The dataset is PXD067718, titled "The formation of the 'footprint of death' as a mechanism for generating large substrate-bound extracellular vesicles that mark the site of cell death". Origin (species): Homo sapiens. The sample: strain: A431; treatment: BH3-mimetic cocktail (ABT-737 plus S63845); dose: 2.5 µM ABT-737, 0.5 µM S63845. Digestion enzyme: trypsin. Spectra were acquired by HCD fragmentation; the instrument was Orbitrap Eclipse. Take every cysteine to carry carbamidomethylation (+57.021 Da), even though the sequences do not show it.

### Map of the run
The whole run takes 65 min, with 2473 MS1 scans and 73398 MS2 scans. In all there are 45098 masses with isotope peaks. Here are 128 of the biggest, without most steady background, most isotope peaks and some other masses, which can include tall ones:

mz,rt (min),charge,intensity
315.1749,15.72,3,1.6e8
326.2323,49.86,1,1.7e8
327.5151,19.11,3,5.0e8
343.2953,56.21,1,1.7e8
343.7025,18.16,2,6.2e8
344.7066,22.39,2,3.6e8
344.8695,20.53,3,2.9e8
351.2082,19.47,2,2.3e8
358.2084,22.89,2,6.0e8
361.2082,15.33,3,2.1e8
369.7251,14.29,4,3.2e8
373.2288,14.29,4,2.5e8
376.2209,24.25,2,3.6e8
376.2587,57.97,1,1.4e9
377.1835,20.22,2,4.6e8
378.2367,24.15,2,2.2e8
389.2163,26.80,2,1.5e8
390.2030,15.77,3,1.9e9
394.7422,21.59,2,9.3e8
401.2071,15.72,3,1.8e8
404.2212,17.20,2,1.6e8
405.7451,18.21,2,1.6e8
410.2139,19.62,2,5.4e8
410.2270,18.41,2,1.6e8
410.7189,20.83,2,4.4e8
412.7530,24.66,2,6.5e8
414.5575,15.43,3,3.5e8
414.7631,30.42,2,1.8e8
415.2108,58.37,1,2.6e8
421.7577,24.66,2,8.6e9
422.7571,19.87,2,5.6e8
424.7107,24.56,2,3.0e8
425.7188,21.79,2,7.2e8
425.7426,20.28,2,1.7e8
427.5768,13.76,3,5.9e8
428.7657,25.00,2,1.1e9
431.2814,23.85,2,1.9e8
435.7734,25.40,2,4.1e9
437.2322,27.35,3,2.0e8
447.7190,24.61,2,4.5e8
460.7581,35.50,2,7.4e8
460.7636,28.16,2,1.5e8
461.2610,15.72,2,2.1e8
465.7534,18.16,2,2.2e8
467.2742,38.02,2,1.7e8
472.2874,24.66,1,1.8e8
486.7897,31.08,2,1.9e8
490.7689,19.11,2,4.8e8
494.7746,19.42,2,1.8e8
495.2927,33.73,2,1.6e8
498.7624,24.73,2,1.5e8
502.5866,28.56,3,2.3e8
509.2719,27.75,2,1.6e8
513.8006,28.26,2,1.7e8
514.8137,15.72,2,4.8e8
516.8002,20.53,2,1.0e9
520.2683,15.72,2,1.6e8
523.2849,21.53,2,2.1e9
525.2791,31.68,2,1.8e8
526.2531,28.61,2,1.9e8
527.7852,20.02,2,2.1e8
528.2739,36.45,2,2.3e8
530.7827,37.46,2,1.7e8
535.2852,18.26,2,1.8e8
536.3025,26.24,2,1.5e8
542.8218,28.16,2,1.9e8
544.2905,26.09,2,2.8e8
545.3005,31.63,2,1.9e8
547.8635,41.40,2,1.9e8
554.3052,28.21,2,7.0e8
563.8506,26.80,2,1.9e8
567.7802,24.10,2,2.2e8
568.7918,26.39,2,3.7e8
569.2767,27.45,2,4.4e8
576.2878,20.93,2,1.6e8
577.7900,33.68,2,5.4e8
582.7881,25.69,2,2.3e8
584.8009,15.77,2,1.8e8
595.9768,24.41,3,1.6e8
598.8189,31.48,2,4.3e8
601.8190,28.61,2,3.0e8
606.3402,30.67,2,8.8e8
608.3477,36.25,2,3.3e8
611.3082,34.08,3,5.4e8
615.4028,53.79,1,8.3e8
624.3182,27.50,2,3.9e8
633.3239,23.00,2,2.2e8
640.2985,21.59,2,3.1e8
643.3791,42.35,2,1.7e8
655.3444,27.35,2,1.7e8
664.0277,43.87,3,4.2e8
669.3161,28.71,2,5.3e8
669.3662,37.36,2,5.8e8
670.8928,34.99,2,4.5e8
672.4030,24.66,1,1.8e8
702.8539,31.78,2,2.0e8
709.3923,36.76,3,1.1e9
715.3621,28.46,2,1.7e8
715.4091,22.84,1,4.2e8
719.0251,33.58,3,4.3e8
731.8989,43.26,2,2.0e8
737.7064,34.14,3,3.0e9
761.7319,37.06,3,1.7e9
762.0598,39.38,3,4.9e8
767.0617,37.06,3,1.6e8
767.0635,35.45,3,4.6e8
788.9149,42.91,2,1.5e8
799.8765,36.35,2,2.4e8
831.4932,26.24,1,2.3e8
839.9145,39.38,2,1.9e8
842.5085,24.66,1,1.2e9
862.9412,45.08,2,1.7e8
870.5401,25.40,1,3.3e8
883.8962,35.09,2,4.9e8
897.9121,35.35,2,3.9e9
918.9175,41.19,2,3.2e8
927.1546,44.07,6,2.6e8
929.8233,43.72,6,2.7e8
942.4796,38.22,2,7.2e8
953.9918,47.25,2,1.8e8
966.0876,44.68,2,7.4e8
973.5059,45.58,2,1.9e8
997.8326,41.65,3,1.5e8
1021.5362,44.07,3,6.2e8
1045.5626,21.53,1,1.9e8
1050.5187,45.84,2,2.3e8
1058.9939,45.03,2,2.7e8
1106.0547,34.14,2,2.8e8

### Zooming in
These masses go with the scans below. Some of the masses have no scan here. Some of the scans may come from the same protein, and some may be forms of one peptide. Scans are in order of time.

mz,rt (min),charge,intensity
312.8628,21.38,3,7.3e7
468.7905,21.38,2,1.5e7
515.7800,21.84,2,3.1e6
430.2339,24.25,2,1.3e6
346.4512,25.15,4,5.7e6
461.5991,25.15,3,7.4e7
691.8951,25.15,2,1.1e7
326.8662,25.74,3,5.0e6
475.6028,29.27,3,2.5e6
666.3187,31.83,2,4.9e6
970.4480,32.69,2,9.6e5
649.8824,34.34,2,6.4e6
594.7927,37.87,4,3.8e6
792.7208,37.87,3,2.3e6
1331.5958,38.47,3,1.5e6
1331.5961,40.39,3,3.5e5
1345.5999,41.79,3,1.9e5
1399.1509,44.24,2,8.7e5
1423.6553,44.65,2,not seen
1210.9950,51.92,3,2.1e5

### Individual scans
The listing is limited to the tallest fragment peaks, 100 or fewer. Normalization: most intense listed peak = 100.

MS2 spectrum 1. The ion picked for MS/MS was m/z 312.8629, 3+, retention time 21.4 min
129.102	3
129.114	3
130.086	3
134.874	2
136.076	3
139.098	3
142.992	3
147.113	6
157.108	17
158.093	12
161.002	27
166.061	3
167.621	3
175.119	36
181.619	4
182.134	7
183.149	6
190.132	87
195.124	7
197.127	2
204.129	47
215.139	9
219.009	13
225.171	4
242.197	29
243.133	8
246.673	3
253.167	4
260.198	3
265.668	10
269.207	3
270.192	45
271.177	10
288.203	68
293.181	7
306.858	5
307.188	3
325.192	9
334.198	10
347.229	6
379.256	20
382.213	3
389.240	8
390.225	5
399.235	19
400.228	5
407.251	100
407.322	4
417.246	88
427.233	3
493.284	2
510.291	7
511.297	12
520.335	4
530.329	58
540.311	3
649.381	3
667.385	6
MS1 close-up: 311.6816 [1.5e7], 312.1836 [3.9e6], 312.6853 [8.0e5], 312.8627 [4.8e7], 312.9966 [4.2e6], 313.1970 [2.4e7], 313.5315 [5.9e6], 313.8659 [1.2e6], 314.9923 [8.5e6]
Leading candidate: RIHLELR
Estimated confidence: 0.99
Other candidates: -
Protein: Acidic leucine-rich nuclear phosphoprotein 32 family member B (ANP32B, Q92688) (or a close relative)
Peak labels:
* 407.251 = b_3
* 417.246 = y_3
* 288.203 = y_2
* 530.329 = y_4
* 204.129 = b_3^2
* 270.192 = b_2
* 175.119 = y_1
* 242.197 = a_2
* 379.256 = a_3
* 399.235 = y_3-H2O
* 157.108 = y_1-H2O
* 158.093 = y_1-NH3
* 265.668 = y_4^2
* 271.177 = y_2-NH3
* 334.198 = y_5^2
* 215.139 = internal LE-CO
* 325.192 = b_5^2
* 243.133 = internal LE
* 389.240 = b_3-H2O
* 195.124 = b_3-H2O^2
* 667.385 = y_5
* 306.858 = prec-H2O^3
* 390.225 = b_3-NH3
* 253.167 = b_2-NH3
* 520.335 = b_4
* 307.188 = prec-NH3^3
* 649.381 = b_5
* 129.114 = a_1

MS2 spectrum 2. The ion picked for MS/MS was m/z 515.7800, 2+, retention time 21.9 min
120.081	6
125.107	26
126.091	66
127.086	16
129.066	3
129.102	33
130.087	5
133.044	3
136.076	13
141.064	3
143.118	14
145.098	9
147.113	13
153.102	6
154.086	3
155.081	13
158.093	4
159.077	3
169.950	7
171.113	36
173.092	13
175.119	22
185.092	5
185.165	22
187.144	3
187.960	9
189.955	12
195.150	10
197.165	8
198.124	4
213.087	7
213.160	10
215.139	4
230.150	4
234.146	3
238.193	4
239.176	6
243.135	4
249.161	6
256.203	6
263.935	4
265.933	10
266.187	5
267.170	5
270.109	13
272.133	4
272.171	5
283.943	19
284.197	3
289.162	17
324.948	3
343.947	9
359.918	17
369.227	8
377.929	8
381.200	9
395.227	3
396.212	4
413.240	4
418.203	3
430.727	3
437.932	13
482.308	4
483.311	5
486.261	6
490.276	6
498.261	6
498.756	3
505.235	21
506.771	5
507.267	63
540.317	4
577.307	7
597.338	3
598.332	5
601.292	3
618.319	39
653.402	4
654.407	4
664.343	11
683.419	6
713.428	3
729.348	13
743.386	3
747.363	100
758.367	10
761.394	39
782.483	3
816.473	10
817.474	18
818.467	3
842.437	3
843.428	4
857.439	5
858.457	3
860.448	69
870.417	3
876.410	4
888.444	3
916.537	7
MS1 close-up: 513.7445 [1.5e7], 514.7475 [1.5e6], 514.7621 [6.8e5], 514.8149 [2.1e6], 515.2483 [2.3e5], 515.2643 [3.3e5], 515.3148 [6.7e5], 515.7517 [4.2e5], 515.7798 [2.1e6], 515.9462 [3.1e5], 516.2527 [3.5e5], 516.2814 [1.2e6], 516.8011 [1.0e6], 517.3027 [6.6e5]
Leading candidate: (ac)-KLELSENR
Estimated confidence: 0.90
Other candidates: -
Protein: Acidic leucine-rich nuclear phosphoprotein 32 family member B (ANP32B, Q92688)
Peak labels:
* 747.363 = y_6
* 860.448 = y_7
* 507.267 = prec-NH3^2
* 618.319 = y_5
* 171.113 = b_1
* 175.119 = y_1
* 505.235 = y_4
* 289.162 = y_2
* 143.118 = a_1
* 729.348 = y_6-H2O
* 256.203 = a_2
* 506.771 = prec-H2O^2
* 267.170 = b_2-NH3
* 266.187 = b_2-H2O
* 243.135 = internal LE
* 413.240 = b_3
* 843.428 = y_7-NH3
* 215.139 = internal LE-CO
* 272.133 = y_2-NH3
* 158.093 = y_1-NH3
* 396.212 = b_3-NH3
* 842.437 = y_7-H2O
* 395.227 = b_3-H2O
* 284.197 = b_2
* 430.727 = y_7^2
* 601.292 = y_5-NH3
* 418.203 = y_3

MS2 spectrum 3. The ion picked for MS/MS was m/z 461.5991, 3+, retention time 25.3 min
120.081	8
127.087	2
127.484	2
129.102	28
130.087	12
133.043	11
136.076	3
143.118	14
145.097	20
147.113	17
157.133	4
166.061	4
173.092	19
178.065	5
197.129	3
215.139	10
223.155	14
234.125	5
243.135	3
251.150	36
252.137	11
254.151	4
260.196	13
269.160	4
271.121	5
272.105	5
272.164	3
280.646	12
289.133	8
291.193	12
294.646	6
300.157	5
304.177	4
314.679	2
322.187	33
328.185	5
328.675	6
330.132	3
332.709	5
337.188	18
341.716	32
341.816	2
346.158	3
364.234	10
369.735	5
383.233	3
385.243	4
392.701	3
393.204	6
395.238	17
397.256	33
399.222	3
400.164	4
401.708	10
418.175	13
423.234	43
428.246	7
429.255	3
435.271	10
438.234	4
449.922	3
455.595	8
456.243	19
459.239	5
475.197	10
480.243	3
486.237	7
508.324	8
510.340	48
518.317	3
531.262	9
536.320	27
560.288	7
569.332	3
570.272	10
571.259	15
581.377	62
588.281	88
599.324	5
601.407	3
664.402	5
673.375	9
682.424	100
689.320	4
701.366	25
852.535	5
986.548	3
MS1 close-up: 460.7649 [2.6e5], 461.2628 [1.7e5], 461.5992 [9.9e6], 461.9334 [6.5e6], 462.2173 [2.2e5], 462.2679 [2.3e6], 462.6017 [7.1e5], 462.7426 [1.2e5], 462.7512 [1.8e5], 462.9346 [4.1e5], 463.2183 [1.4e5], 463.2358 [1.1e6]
Leading candidate: CKELGITALHIK
Estimated confidence: 0.99
Other candidates: -
Protein: Small ribosomal subunit protein uS11 (RPS14, P62263)
Peak labels:
* 682.424 = y_6
* 588.281 = b_5
* 581.377 = y_5
* 510.340 = y_4
* 423.234 = internal TALH
* 251.150 = internal LH
* 397.256 = y_3
* 322.187 = internal ALH
* 341.716 = y_6^2
* 129.102 = y_1-H2O
* 701.366 = b_6
* 145.097 = internal TA-CO
* 173.092 = internal TA
* 147.113 = y_1
* 571.259 = b_5-NH3
* 223.155 = internal LH-CO
* 418.175 = b_3
* 260.196 = y_2
* 130.087 = y_1-NH3
* 291.193 = y_5^2
* 133.043 = a_1
* 570.272 = b_5-H2O
* 215.139 = internal IT
* 364.234 = internal LHI
* 401.708 = b_7^2
* 435.271 = internal ALHI
* 531.262 = b_4
* 673.375 = a_6
* 289.133 = b_2
* 455.595 = prec-H2O^3
* 560.288 = a_5
* 294.646 = b_5^2
* 271.121 = b_2-H2O
* 332.709 = y_6-H2O^2
* 300.157 = internal ELG
* 852.535 = y_8
* 272.105 = b_2-NH3
* 400.164 = b_3-H2O
* 385.243 = internal LGIT
* 392.701 = b_7-H2O^2
* 243.135 = internal EL
* 197.129 = internal IT-H2O

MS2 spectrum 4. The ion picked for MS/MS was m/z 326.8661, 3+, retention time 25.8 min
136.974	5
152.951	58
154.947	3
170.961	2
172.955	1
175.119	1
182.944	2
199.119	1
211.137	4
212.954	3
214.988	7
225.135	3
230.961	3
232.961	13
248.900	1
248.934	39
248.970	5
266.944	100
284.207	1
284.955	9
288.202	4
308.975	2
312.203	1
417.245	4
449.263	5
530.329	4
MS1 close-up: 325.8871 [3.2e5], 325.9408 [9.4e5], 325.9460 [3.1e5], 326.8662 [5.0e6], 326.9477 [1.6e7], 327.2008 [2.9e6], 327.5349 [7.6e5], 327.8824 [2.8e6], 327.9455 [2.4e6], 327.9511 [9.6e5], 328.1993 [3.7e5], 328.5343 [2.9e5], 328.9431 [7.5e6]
Leading candidate: (ac)-RIHLELR
Estimated confidence: 0.30
Other candidates: something else 0.70
Protein: Acidic leucine-rich nuclear phosphoprotein 32 family member B (ANP32B, Q92688) (or a close relative), if the peptide is right
Peak labels:
* 449.263 = b_3
* 530.329 = y_4
* 417.245 = y_3
* 288.202 = y_2
* 225.135 = b_3^2
* 284.207 = a_2
* 175.119 = y_1
* 312.203 = b_2
* 199.119 = b_1

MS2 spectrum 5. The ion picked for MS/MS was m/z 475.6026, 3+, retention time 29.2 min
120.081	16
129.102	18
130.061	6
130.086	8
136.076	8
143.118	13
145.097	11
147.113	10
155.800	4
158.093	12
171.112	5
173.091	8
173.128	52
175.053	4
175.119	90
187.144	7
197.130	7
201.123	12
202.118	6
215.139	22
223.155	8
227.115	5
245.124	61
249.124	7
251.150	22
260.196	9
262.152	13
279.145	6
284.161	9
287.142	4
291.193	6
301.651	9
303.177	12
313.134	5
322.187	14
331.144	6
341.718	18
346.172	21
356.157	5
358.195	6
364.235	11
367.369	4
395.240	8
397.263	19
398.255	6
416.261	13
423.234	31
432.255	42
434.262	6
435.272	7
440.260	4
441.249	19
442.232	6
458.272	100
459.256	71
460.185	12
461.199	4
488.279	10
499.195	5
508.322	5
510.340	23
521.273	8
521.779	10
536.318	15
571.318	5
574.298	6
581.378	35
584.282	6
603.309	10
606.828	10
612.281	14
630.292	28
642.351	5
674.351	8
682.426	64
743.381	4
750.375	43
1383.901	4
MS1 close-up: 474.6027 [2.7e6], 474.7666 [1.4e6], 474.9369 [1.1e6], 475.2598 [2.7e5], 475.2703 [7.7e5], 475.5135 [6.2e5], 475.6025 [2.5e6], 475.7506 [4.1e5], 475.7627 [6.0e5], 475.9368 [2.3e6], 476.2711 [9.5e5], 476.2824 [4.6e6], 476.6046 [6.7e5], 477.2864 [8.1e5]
Against scan 3, the neutral mass is about 42.01 Da heavier. The peaks in common include that scan's y_1, y_2, y_3, y_4, y_5, y_5^2, y_6 and y_6^2. Shifted by that mass: that scan's b_2 to 331.144, b_3 to 460.185, b_5 to 630.292, b_6 to 743.381.
Leading candidate: (ac)-CKELGITALHIK
Estimated confidence: 0.85
Other candidates: something else 0.15
Protein: Small ribosomal subunit protein uS11 (RPS14, P62263)
Peak labels:
* 682.426 = y_6
* 581.378 = y_5
* 423.234 = internal TALH
* 630.292 = b_5
* 510.340 = y_4
* 397.263 = y_3
* 129.102 = y_1-H2O
* 341.718 = y_6^2
* 322.187 = internal ALH
* 612.281 = b_5-H2O
* 460.185 = b_3
* 364.235 = internal LHI
* 147.113 = y_1
* 260.196 = y_2
* 130.086 = y_1-NH3
* 435.272 = internal ALHI
* 291.193 = y_5^2
* 398.255 = y_7^2
* 331.144 = b_2
* 574.298 = b_10-H2O^2
* 313.134 = b_2-H2O
* 287.142 = b_4^2
* 743.381 = b_6
* 175.053 = a_1

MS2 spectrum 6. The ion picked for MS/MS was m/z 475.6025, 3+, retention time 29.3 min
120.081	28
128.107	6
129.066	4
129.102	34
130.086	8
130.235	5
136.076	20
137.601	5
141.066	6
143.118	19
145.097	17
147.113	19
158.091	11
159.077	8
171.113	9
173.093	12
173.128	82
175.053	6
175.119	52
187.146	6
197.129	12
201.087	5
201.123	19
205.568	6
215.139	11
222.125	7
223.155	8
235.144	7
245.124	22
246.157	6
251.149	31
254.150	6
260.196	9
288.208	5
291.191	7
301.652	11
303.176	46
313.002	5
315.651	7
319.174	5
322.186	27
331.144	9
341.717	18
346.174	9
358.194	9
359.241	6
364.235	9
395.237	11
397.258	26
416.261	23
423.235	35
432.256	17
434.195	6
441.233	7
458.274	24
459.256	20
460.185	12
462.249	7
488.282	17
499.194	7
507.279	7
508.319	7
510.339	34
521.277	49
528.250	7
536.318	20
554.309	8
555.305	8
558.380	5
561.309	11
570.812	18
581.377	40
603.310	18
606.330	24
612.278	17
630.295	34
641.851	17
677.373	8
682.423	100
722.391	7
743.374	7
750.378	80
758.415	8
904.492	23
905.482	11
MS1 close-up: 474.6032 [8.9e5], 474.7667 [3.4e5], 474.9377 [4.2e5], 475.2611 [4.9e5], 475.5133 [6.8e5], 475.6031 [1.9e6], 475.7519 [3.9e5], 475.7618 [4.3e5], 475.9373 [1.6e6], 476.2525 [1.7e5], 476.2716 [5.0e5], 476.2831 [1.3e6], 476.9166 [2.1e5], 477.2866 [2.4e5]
Same precursor as scan 5 and at about the same time. The peaks in common include that scan's y_1, y_2, y_3, y_4, y_5, y_5^2, y_6 and y_6^2.
Leading candidate: (ac)-CKELGITALHIK
Estimated confidence: 0.90
Other candidates: -
Protein: Small ribosomal subunit protein uS11 (RPS14, P62263)
Peak labels:
* 682.423 = y_6
* 581.377 = y_5
* 423.235 = internal TALH
* 510.339 = y_4
* 630.295 = b_5
* 129.102 = y_1-H2O
* 322.186 = internal ALH
* 397.258 = y_3
* 147.113 = y_1
* 341.717 = y_6^2
* 612.278 = b_5-H2O
* 460.185 = b_3
* 260.196 = y_2
* 364.235 = internal LHI
* 331.144 = b_2
* 130.086 = y_1-NH3
* 315.651 = b_5^2
* 291.191 = y_5^2
* 743.374 = b_6
* 175.053 = a_1

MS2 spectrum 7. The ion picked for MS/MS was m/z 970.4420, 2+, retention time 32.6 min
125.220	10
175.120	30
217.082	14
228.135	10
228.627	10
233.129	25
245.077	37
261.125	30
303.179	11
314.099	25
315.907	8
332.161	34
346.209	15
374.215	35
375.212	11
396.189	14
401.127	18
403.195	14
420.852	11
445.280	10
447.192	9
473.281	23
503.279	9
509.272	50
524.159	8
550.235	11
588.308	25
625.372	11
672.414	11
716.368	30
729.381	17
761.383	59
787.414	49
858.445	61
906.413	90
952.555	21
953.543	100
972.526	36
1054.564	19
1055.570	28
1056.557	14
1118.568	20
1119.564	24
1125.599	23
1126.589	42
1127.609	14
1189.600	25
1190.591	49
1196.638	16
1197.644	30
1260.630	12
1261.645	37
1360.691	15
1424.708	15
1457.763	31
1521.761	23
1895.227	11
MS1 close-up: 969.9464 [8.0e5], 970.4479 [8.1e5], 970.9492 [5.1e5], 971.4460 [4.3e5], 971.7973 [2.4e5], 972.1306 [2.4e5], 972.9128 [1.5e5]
Leading candidate: no confident match

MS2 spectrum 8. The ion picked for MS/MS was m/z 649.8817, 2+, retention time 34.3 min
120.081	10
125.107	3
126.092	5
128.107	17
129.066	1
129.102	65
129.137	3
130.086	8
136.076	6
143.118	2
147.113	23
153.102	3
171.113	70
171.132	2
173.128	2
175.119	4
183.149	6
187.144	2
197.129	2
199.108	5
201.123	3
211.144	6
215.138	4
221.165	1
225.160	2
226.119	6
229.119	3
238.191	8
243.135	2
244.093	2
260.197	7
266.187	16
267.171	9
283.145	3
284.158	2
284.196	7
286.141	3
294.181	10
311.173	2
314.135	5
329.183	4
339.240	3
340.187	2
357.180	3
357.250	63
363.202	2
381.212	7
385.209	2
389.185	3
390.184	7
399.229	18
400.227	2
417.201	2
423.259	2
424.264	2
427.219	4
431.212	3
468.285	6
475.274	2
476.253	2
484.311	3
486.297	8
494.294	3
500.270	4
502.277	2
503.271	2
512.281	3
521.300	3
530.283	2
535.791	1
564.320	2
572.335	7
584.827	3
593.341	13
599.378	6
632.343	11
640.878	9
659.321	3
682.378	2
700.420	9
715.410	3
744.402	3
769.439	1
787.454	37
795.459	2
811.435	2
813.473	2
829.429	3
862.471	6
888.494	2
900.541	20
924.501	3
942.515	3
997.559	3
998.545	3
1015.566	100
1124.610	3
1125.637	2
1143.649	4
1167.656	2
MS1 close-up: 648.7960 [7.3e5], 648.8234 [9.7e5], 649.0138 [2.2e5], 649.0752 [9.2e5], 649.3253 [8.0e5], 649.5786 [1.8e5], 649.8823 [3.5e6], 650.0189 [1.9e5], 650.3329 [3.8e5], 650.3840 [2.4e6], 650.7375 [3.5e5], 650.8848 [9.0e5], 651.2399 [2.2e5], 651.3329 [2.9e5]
Leading candidate: (ac)-IKDLSTIEPLK
Estimated confidence: 0.45
Other candidates: (ac)-LKDISTLEPLK 0.45; something else 0.10
These differ only by I and L, which have the same mass.
Protein: Acidic leucine-rich nuclear phosphoprotein 32 family member B (ANP32B, Q92688) (or a close relative)
Peak labels, taking the likeliest candidate:
* 1015.566 = y_9
* 129.102 = y_1-H2O
* 357.250 = y_3
* 787.454 = y_7
* 147.113 = y_1
* 900.541 = y_8
* 128.107 = a_1
* 266.187 = b_2-H2O
* 700.420 = y_6
* 267.171 = b_2-NH3
* 640.878 = prec-H2O^2
* 486.297 = y_4
* 130.086 = y_1-NH3
* 284.196 = b_2
* 381.212 = b_3-H2O
* 572.335 = y_10^2
* 260.197 = y_2
* 183.149 = internal PL-CO
* 211.144 = internal PL
* 468.285 = y_4-H2O
* 599.378 = y_5
* 215.138 = internal TI
* 997.559 = y_9-H2O
* 229.119 = internal DL
* 998.545 = y_9-NH3
* 431.212 = internal STIE
* 201.123 = internal LS
* 942.515 = b_8
* 924.501 = b_8-H2O
* 339.240 = y_3-H2O
* 494.294 = b_4-H2O
* 682.378 = b_6-H2O
* 197.129 = internal TI-H2O
* 243.135 = internal IE
* 813.473 = b_7
* 187.144 = internal TI-CO
* 795.459 = b_7-H2O
* 173.128 = internal LS-CO
* 417.201 = internal DLST
* 340.187 = internal IEP
* 769.439 = y_7-H2O

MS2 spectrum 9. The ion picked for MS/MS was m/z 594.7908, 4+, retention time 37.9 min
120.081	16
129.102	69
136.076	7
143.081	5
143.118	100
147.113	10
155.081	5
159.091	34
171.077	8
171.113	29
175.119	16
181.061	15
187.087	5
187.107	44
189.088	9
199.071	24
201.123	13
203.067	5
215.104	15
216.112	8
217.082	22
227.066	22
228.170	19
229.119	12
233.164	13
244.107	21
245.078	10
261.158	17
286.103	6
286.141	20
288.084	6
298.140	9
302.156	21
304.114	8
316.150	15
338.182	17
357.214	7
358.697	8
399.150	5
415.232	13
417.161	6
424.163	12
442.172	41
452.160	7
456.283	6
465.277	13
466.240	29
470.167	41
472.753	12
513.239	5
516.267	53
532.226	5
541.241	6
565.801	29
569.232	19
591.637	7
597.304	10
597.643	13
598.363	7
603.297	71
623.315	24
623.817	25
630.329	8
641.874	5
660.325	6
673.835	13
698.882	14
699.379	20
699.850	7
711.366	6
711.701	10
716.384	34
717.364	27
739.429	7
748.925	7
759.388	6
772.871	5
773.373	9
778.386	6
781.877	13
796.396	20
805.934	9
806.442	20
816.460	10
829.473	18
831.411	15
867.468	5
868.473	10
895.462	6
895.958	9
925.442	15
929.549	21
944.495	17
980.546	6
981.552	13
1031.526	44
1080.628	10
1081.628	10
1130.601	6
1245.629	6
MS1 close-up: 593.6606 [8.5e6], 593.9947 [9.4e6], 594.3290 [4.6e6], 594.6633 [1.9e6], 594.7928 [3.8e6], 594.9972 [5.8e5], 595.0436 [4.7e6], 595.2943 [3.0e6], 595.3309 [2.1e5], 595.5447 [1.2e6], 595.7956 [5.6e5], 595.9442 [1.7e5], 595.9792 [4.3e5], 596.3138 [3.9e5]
Leading candidate: EDGWVKVESTDVSDLLHQYR
Estimated confidence: 0.99
Other candidates: -
Protein: Proteasome subunit beta type-8 (PSMB8, P28062)
Peak labels:
* 603.297 = y_4
* 516.267 = y_8^2
* 1031.526 = y_8
* 187.107 = internal VS
* 470.167 = b_4-H2O
* 716.384 = y_5
* 159.091 = imm. W
* 565.801 = y_9^2
* 466.240 = y_3
* 717.364 = y_12^2
* 623.817 = y_10^2 isotope
* 623.315 = y_10^2
* 227.066 = b_2-H2O
* 217.082 = a_2
* 302.156 = y_4^2
* 244.107 = internal GW
* 796.396 = b_7-H2O
* 228.170 = internal VK
* 569.232 = b_5-H2O
* 829.473 = y_6
* 338.182 = y_2
* 944.495 = y_7
* 175.119 = y_1
* 215.104 = internal DV
* 316.150 = internal VES
* 831.411 = y_14^2
* 925.442 = b_8-H2O
* 673.835 = y_11^2
* 415.232 = y_6^2
* 597.643 = y_15^3 isotope
* 781.877 = y_13^2
* 201.123 = internal VE-CO
* 229.119 = internal VE
* 472.753 = y_7^2
* 245.078 = b_2
* 597.304 = y_15^3
* 711.701 = y_18^3 isotope
* 298.140 = internal VES-H2O
* 773.373 = y_13-NH3^2
* 895.958 = y_15^2 isotope
* 189.088 = internal ST
* 216.112 = internal GW-CO
* 171.077 = internal ST-H2O
* 358.697 = y_5^2
* 630.329 = y_16^3
* 304.114 = internal STD
* 136.076 = imm. Y
* 357.214 = internal KVE
* 895.462 = y_15^2
* 286.103 = internal STD-H2O
* 1245.629 = y_10
* 456.283 = internal VKVE
* 711.366 = y_18^3
* 1130.601 = y_9
* 417.161 = internal DVSD
* 203.067 = internal SD
* 772.871 = y_13-H2O^2

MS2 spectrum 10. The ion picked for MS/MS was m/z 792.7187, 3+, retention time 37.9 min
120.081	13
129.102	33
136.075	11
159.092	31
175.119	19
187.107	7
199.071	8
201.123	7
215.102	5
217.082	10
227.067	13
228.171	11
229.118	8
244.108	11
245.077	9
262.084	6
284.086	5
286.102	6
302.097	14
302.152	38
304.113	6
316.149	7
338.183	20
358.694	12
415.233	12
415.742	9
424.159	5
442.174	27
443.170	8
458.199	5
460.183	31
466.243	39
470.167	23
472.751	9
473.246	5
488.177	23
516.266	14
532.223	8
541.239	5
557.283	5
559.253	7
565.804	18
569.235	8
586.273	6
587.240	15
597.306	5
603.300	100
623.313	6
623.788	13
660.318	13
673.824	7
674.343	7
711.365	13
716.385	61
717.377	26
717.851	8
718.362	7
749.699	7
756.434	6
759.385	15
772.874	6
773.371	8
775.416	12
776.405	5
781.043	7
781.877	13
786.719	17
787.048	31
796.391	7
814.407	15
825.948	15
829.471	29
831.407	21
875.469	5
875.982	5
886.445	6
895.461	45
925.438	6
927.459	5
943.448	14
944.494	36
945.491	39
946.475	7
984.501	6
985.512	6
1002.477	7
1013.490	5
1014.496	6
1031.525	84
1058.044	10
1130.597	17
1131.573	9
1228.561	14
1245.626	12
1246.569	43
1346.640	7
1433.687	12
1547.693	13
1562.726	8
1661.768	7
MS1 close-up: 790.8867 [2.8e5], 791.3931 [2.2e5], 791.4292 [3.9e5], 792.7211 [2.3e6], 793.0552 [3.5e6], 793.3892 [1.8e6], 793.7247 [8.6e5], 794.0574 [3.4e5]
Same neutral mass as scan 9, in a different charge state and at about the same time. The peaks in common include that scan's y_9, y_9^2, y_10, y_10^2, y_13^2, y_14^2, y_15^2 and y_18^3.
Leading candidate: EDGWVKVESTDVSDLLHQYR
Estimated confidence: 0.99
Other candidates: -
Protein: Proteasome subunit beta type-8 (PSMB8, P28062)
Peak labels:
* 603.300 = y_4
* 1031.525 = y_8
* 716.385 = y_5
* 895.461 = y_15^2
* 1246.569 = b_11
* 466.243 = y_3
* 945.491 = y_7 isotope
* 302.152 = y_4^2
* 944.494 = y_7
* 159.092 = imm. W
* 787.048 = prec-NH3^3
* 460.183 = a_4
* 829.471 = y_6
* 470.167 = b_4-H2O
* 488.177 = b_4
* 831.407 = y_14^2
* 338.183 = y_2
* 175.119 = y_1
* 565.804 = y_9^2
* 1130.597 = y_9
* 786.719 = prec-H2O^3
* 587.240 = b_5
* 814.407 = b_7
* 1228.561 = b_11-H2O
* 516.266 = y_8^2
* 943.448 = b_8
* 302.097 = b_3
* 781.877 = y_13^2
* 711.365 = y_18^3
* 227.067 = b_2-H2O
* 623.788 = b_11^2
* 1547.693 = b_14
* 1245.626 = y_10
* 415.233 = y_6^2
* 1433.687 = y_12
* 358.694 = y_5^2
* 136.075 = imm. Y
* 228.171 = internal VK
* 244.108 = internal GW
* 217.082 = a_2
* 1058.044 = y_18-NH3^2
* 472.751 = y_7^2
* 245.077 = b_2
* 569.235 = b_5-H2O
* 773.371 = y_13-NH3^2
* 1562.726 = y_13
* 229.118 = internal VE
* 796.391 = b_7-H2O
* 559.253 = a_5
* 201.123 = internal VE-CO
* 316.149 = internal VES
* 187.107 = internal VS
* 1014.496 = y_8-NH3
* 886.445 = y_15-H2O^2
* 586.273 = y_4-NH3
* 286.102 = internal STD-H2O
* 925.438 = b_8-H2O
* 304.113 = internal STD
* 623.313 = y_10^2
* 772.874 = y_13-H2O^2
* 927.459 = y_7-NH3
* 557.283 = y_9-NH3^2
* 284.086 = b_3-H2O
* 458.199 = internal DGWV
* 215.102 = internal DV

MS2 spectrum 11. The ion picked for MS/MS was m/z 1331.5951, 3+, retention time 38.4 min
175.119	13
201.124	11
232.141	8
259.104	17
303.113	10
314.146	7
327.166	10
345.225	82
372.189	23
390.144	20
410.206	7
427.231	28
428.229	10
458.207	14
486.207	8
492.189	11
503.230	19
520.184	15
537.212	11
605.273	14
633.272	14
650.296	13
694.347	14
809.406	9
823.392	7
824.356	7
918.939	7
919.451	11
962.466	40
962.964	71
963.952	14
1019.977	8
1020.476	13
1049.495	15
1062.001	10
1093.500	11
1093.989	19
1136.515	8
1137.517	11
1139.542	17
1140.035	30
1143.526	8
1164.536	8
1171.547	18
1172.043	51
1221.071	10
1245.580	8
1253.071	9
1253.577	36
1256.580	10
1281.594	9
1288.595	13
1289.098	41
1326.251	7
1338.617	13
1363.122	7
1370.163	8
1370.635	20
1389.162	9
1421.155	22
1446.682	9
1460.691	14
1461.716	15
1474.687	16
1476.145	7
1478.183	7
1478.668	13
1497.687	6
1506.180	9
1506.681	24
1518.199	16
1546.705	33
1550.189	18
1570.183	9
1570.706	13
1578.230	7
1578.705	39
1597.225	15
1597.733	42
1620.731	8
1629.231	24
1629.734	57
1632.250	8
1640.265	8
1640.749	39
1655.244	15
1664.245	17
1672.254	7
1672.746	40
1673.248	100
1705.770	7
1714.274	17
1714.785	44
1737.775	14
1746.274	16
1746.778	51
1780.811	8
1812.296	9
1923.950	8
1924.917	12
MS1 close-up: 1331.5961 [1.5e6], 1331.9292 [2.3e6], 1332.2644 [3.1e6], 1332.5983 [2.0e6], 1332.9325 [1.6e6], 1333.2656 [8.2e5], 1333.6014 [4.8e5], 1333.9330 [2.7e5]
Leading candidate: LSGNMFSTGSGNTYAYGVM(ox)DSGYRPNLSPEEAYDLGR
Estimated confidence: 0.99
Other candidates: -
Protein: Proteasome subunit beta type-8 (PSMB8, P28062)
Peak labels:
* 345.225 = y_3
* 962.964 = y_17^2 isotope
* 962.466 = y_17^2
* 1140.035 = y_21-CH4SO^2 isotope
* 1506.681 = y_27^2 isotope
* 372.189 = b_4
* 390.144 = internal SGNM
* 503.230 = b_5
* 1171.547 = y_21^2
* 1139.542 = y_21-CH4SO^2
* 259.104 = internal SGN
* 1049.495 = y_9
* 633.272 = b_6-NH3
* 694.347 = y_6
* 1460.691 = y_13
* 1288.595 = y_23^2
* 650.296 = b_6
* 175.119 = y_1
* 1020.476 = y_18^2 isotope
* 201.124 = b_2
* 1137.517 = y_10 isotope
* 1093.500 = y_19^2
* 303.113 = internal GNM
* 1221.071 = y_22-CH4SO^2
* 1253.071 = y_22^2
* 1506.180 = y_27^2
* 1019.977 = y_18^2
* 232.141 = y_2
* 1136.515 = y_10
* 1923.950 = y_17
* 486.207 = b_5-NH3
* 918.939 = y_16^2
* 1672.254 = y_31^2
* 1578.230 = y_29^2
* 823.392 = y_7
* 1497.687 = y_27-NH3^2

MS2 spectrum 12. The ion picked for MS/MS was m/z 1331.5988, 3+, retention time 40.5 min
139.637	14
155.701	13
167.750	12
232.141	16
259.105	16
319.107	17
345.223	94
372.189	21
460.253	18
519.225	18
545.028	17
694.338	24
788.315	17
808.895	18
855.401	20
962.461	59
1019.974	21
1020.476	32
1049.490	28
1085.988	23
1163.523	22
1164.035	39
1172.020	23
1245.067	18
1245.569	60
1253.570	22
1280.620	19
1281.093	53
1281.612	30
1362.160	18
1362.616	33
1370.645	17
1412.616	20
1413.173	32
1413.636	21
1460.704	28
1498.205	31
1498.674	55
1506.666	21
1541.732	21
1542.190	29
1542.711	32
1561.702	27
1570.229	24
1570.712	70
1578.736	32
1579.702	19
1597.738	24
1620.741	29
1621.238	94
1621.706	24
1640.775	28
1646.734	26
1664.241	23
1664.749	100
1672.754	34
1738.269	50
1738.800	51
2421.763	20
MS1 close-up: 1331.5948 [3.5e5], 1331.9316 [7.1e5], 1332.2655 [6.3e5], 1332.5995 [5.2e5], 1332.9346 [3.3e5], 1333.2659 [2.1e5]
Same precursor as scan 11, but 2 min later. A modification may sit on another residue here, which would move the fragments between the two sites. Recurring here: that scan's b_4, y_2, y_3, y_6, y_9, y_13, y_17^2 and y_18^2.
Leading candidate: LSGNM(ox)FSTGSGNTYAYGVMDSGYRPNLSPEEAYDLGR
Estimated confidence: 0.90
Other candidates: -
Protein: Proteasome subunit beta type-8 (PSMB8, P28062)
Peak labels:
* 1621.238 = y_30^2 isotope
* 345.223 = y_3
* 962.461 = y_17^2
* 1020.476 = y_18^2 isotope
* 1498.205 = y_27^2
* 1620.741 = y_30^2
* 1460.704 = y_13
* 1049.490 = y_9
* 1561.702 = y_29-NH3^2
* 694.338 = y_6
* 1570.229 = y_29^2
* 1664.241 = y_31^2
* 1163.523 = y_21^2
* 1019.974 = y_18^2
* 372.189 = b_4
* 1245.067 = y_22^2
* 808.895 = y_14^2
* 460.253 = y_4
* 519.225 = b_5
* 319.107 = internal GNM(ox)
* 232.141 = y_2
* 259.105 = internal SGN

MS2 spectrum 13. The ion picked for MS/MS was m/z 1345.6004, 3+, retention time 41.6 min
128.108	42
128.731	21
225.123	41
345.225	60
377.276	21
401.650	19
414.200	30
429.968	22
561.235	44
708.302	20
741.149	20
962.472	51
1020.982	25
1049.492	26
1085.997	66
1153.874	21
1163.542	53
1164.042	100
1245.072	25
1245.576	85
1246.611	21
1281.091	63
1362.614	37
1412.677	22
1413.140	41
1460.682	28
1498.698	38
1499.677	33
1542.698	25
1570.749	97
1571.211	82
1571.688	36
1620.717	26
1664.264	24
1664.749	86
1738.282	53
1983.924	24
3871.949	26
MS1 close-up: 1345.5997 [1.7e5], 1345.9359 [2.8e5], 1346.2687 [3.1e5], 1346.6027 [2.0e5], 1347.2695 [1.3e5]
Leading candidate: (ac)-LSGNM(ox)FSTGSGNTYAYGVMDSGYRPNLSPEEAYDLGR
Estimated confidence: 0.40
Other candidates: something else 0.60
Protein: Proteasome subunit beta type-8 (PSMB8, P28062), if the peptide is right
Peak labels:
* 1164.042 = y_21^2 isotope
* 345.225 = y_3
* 1163.542 = y_21^2
* 962.472 = y_17^2
* 561.235 = b_5
* 128.108 = a_1
* 225.123 = b_2-H2O
* 414.200 = b_4
* 1460.682 = y_13
* 1049.492 = y_9
* 1620.717 = y_30^2
* 1245.072 = y_22^2
* 1664.264 = y_31^2
* 708.302 = b_6

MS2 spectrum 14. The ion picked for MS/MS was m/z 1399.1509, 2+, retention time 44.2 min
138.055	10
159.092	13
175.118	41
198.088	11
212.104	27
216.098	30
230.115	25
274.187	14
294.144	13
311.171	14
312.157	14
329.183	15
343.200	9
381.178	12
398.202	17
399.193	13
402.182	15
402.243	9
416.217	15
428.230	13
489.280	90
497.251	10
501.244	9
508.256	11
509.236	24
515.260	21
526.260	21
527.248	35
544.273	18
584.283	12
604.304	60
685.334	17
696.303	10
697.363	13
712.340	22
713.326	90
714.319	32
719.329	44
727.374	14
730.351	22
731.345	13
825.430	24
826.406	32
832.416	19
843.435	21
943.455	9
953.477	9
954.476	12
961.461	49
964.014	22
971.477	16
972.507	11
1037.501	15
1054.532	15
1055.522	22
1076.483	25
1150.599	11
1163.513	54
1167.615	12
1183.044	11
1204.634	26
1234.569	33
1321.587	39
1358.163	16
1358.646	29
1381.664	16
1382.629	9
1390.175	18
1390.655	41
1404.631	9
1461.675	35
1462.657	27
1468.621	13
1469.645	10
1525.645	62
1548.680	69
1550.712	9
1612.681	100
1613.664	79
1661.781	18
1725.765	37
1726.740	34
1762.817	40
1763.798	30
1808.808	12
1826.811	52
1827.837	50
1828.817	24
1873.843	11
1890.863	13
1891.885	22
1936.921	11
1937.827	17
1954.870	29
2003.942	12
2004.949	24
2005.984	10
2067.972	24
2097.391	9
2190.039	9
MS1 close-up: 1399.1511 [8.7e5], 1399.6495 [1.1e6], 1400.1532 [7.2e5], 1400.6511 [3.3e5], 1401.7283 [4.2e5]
Leading candidate: QTVSQWLQTLSGM(ox)SASDELDDSQVR
Estimated confidence: 0.99
Other candidates: -
Protein: Vacuolar protein sorting-associated protein 28 homolog (VPS28, Q9UK41)
Peak labels:
* 1612.681 = y_15
* 713.326 = b_6-NH3
* 489.280 = y_4
* 1548.680 = y_15-CH4SO
* 1525.645 = y_14
* 604.304 = y_5
* 1163.513 = y_10
* 1826.811 = y_17
* 961.461 = y_8
* 719.329 = y_6
* 175.118 = y_1
* 1390.655 = prec-NH3^2
* 1762.817 = y_17-CH4SO
* 1321.587 = y_12
* 1725.765 = y_16
* 527.248 = b_5-NH3
* 1234.569 = y_11
* 826.406 = b_7-NH3
* 216.098 = internal SQ
* 1954.870 = y_18
* 212.104 = b_2-H2O
* 230.115 = b_2
* 1076.483 = y_9
* 825.430 = b_7-H2O
* 2004.949 = y_19-CH4SO isotope
* 2067.972 = y_19
* 712.340 = b_6-H2O
* 730.351 = b_6
* 1055.522 = b_9-NH3
* 515.260 = internal SQWL
* 843.435 = b_7
* 526.260 = b_5-H2O
* 832.416 = y_7
* 544.273 = b_5
* 1937.827 = y_18-NH3
* 398.202 = b_4-H2O
* 1054.532 = b_9-H2O
* 329.183 = b_3
* 416.217 = b_4
* 274.187 = y_2
* 311.171 = b_3-H2O
* 312.157 = b_3-NH3
* 1890.863 = y_18-CH4SO
* 428.230 = internal QWL
* 1468.621 = y_13
* 399.193 = b_4-NH3
* 159.092 = imm. W
* 1167.615 = b_10-H2O
* 954.476 = b_8-NH3
* 1808.808 = y_17-H2O
* 2003.942 = y_19-CH4SO
* 198.088 = internal SQ-H2O
* 1183.044 = y_21-NH3^2
* 1404.631 = y_13-CH4SO
* 2190.039 = y_20-CH4SO
* 343.200 = internal LQT
* 943.455 = y_8-H2O
* 501.244 = internal VSQW
* 953.477 = b_8-H2O
* 402.243 = y_3

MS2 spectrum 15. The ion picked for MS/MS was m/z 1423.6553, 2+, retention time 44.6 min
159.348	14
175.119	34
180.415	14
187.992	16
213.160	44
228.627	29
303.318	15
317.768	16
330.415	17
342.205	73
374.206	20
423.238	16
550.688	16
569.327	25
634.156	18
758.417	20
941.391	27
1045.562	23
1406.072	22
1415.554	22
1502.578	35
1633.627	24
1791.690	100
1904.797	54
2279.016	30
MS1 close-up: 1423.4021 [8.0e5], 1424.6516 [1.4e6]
Leading candidate: VIEINPYLLGTMSGCAADCQYWER
Estimated confidence: 0.90
Other candidates: -
Protein: Proteasome subunit beta type-8 (PSMB8, P28062)
Peak labels:
* 1791.690 = y_15
* 342.205 = b_3
* 1904.797 = y_16
* 213.160 = b_2
* 1502.578 = y_12
* 175.119 = y_1
* 941.391 = y_6
* 569.327 = b_5
* 1633.627 = y_13
* 1415.554 = y_11
* 374.206 = internal PYL

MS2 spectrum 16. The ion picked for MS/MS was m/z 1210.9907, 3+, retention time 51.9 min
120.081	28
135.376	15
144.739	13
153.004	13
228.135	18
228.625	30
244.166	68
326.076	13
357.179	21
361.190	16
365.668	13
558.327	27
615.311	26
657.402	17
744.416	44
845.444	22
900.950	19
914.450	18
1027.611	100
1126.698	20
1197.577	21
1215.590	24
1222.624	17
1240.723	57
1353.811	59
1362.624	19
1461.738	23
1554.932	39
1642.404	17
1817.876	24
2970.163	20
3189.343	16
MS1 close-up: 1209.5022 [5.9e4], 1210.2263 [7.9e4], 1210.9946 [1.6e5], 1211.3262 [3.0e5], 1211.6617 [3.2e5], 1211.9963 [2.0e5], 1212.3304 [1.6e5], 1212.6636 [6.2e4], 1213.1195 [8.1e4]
Leading candidate: SNDGKIEGLTAEFVNLEFLSLINVGLISVSNLPK
Estimated confidence: 0.90
Other candidates: -
Protein: Acidic leucine-rich nuclear phosphoprotein 32 family member B (ANP32B, Q92688)
Peak labels:
* 1027.611 = y_10
* 244.166 = y_2
* 1353.811 = y_13
* 1240.723 = y_12
* 744.416 = y_7
* 120.081 = imm. F
* 558.327 = y_5
* 615.311 = b_6
* 1817.876 = b_17
* 1215.590 = b_12
* 1461.738 = b_14
* 357.179 = internal NLE
* 1197.577 = b_12-H2O
* 1126.698 = y_11
* 900.950 = b_17-NH3^2
* 228.135 = internal NL
* 914.450 = b_9
* 657.402 = y_6
* 361.190 = internal FVN

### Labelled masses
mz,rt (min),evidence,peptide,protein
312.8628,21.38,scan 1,RIHLELR,ANP32B (or a close relative)
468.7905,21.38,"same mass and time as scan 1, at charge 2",RIHLELR,ANP32B (or a close relative)
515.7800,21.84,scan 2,(ac)-KLELSENR,ANP32B
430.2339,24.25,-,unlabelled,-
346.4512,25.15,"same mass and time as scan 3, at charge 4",CKELGITALHIK,RPS14
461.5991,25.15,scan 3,CKELGITALHIK,RPS14
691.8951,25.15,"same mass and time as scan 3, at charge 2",CKELGITALHIK,RPS14
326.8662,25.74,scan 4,(ac)-RIHLELR (only a guess),"ANP32B (or a close relative), if the peptide is right"
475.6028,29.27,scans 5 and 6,(ac)-CKELGITALHIK,RPS14
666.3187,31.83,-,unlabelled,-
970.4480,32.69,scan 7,unlabelled,-
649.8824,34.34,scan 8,(ac)-IKDLSTIEPLK (I or L uncertain),ANP32B (or a close relative)
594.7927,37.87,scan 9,EDGWVKVESTDVSDLLHQYR,PSMB8
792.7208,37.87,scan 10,EDGWVKVESTDVSDLLHQYR,PSMB8
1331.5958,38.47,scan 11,LSGNMFSTGSGNTYAYGVM(ox)DSGYRPNLSPEEAYDLGR,PSMB8
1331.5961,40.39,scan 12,LSGNM(ox)FSTGSGNTYAYGVMDSGYRPNLSPEEAYDLGR,PSMB8
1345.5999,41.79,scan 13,(ac)-LSGNM(ox)FSTGSGNTYAYGVMDSGYRPNLSPEEAYDLGR (only a guess),"PSMB8, if the peptide is right"
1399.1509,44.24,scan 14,QTVSQWLQTLSGM(ox)SASDELDDSQVR,VPS28
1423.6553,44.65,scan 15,VIEINPYLLGTMSGCAADCQYWER,PSMB8
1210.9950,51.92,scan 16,SNDGKIEGLTAEFVNLEFLSLINVGLISVSNLPK,ANP32B

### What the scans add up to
- Scans 1, 2, 8 and 16: 4 peptides of Acidic leucine-rich nuclear phosphoprotein 32 family member B (ANP32B, Q92688). These scans cover residues 6-12, 29-62, 68-75 and 100-110 of its 251 residues. 2 of the peptides could also come from a close relative. Scan 4 may belong here too.
- Scans 9, 10, 11, 12 and 15: 3 peptides of Proteasome subunit beta type-8 (PSMB8, P28062). These scans cover residues 106-129, 193-229 and 253-272 of its 276 residues. Scan 13 may belong here too.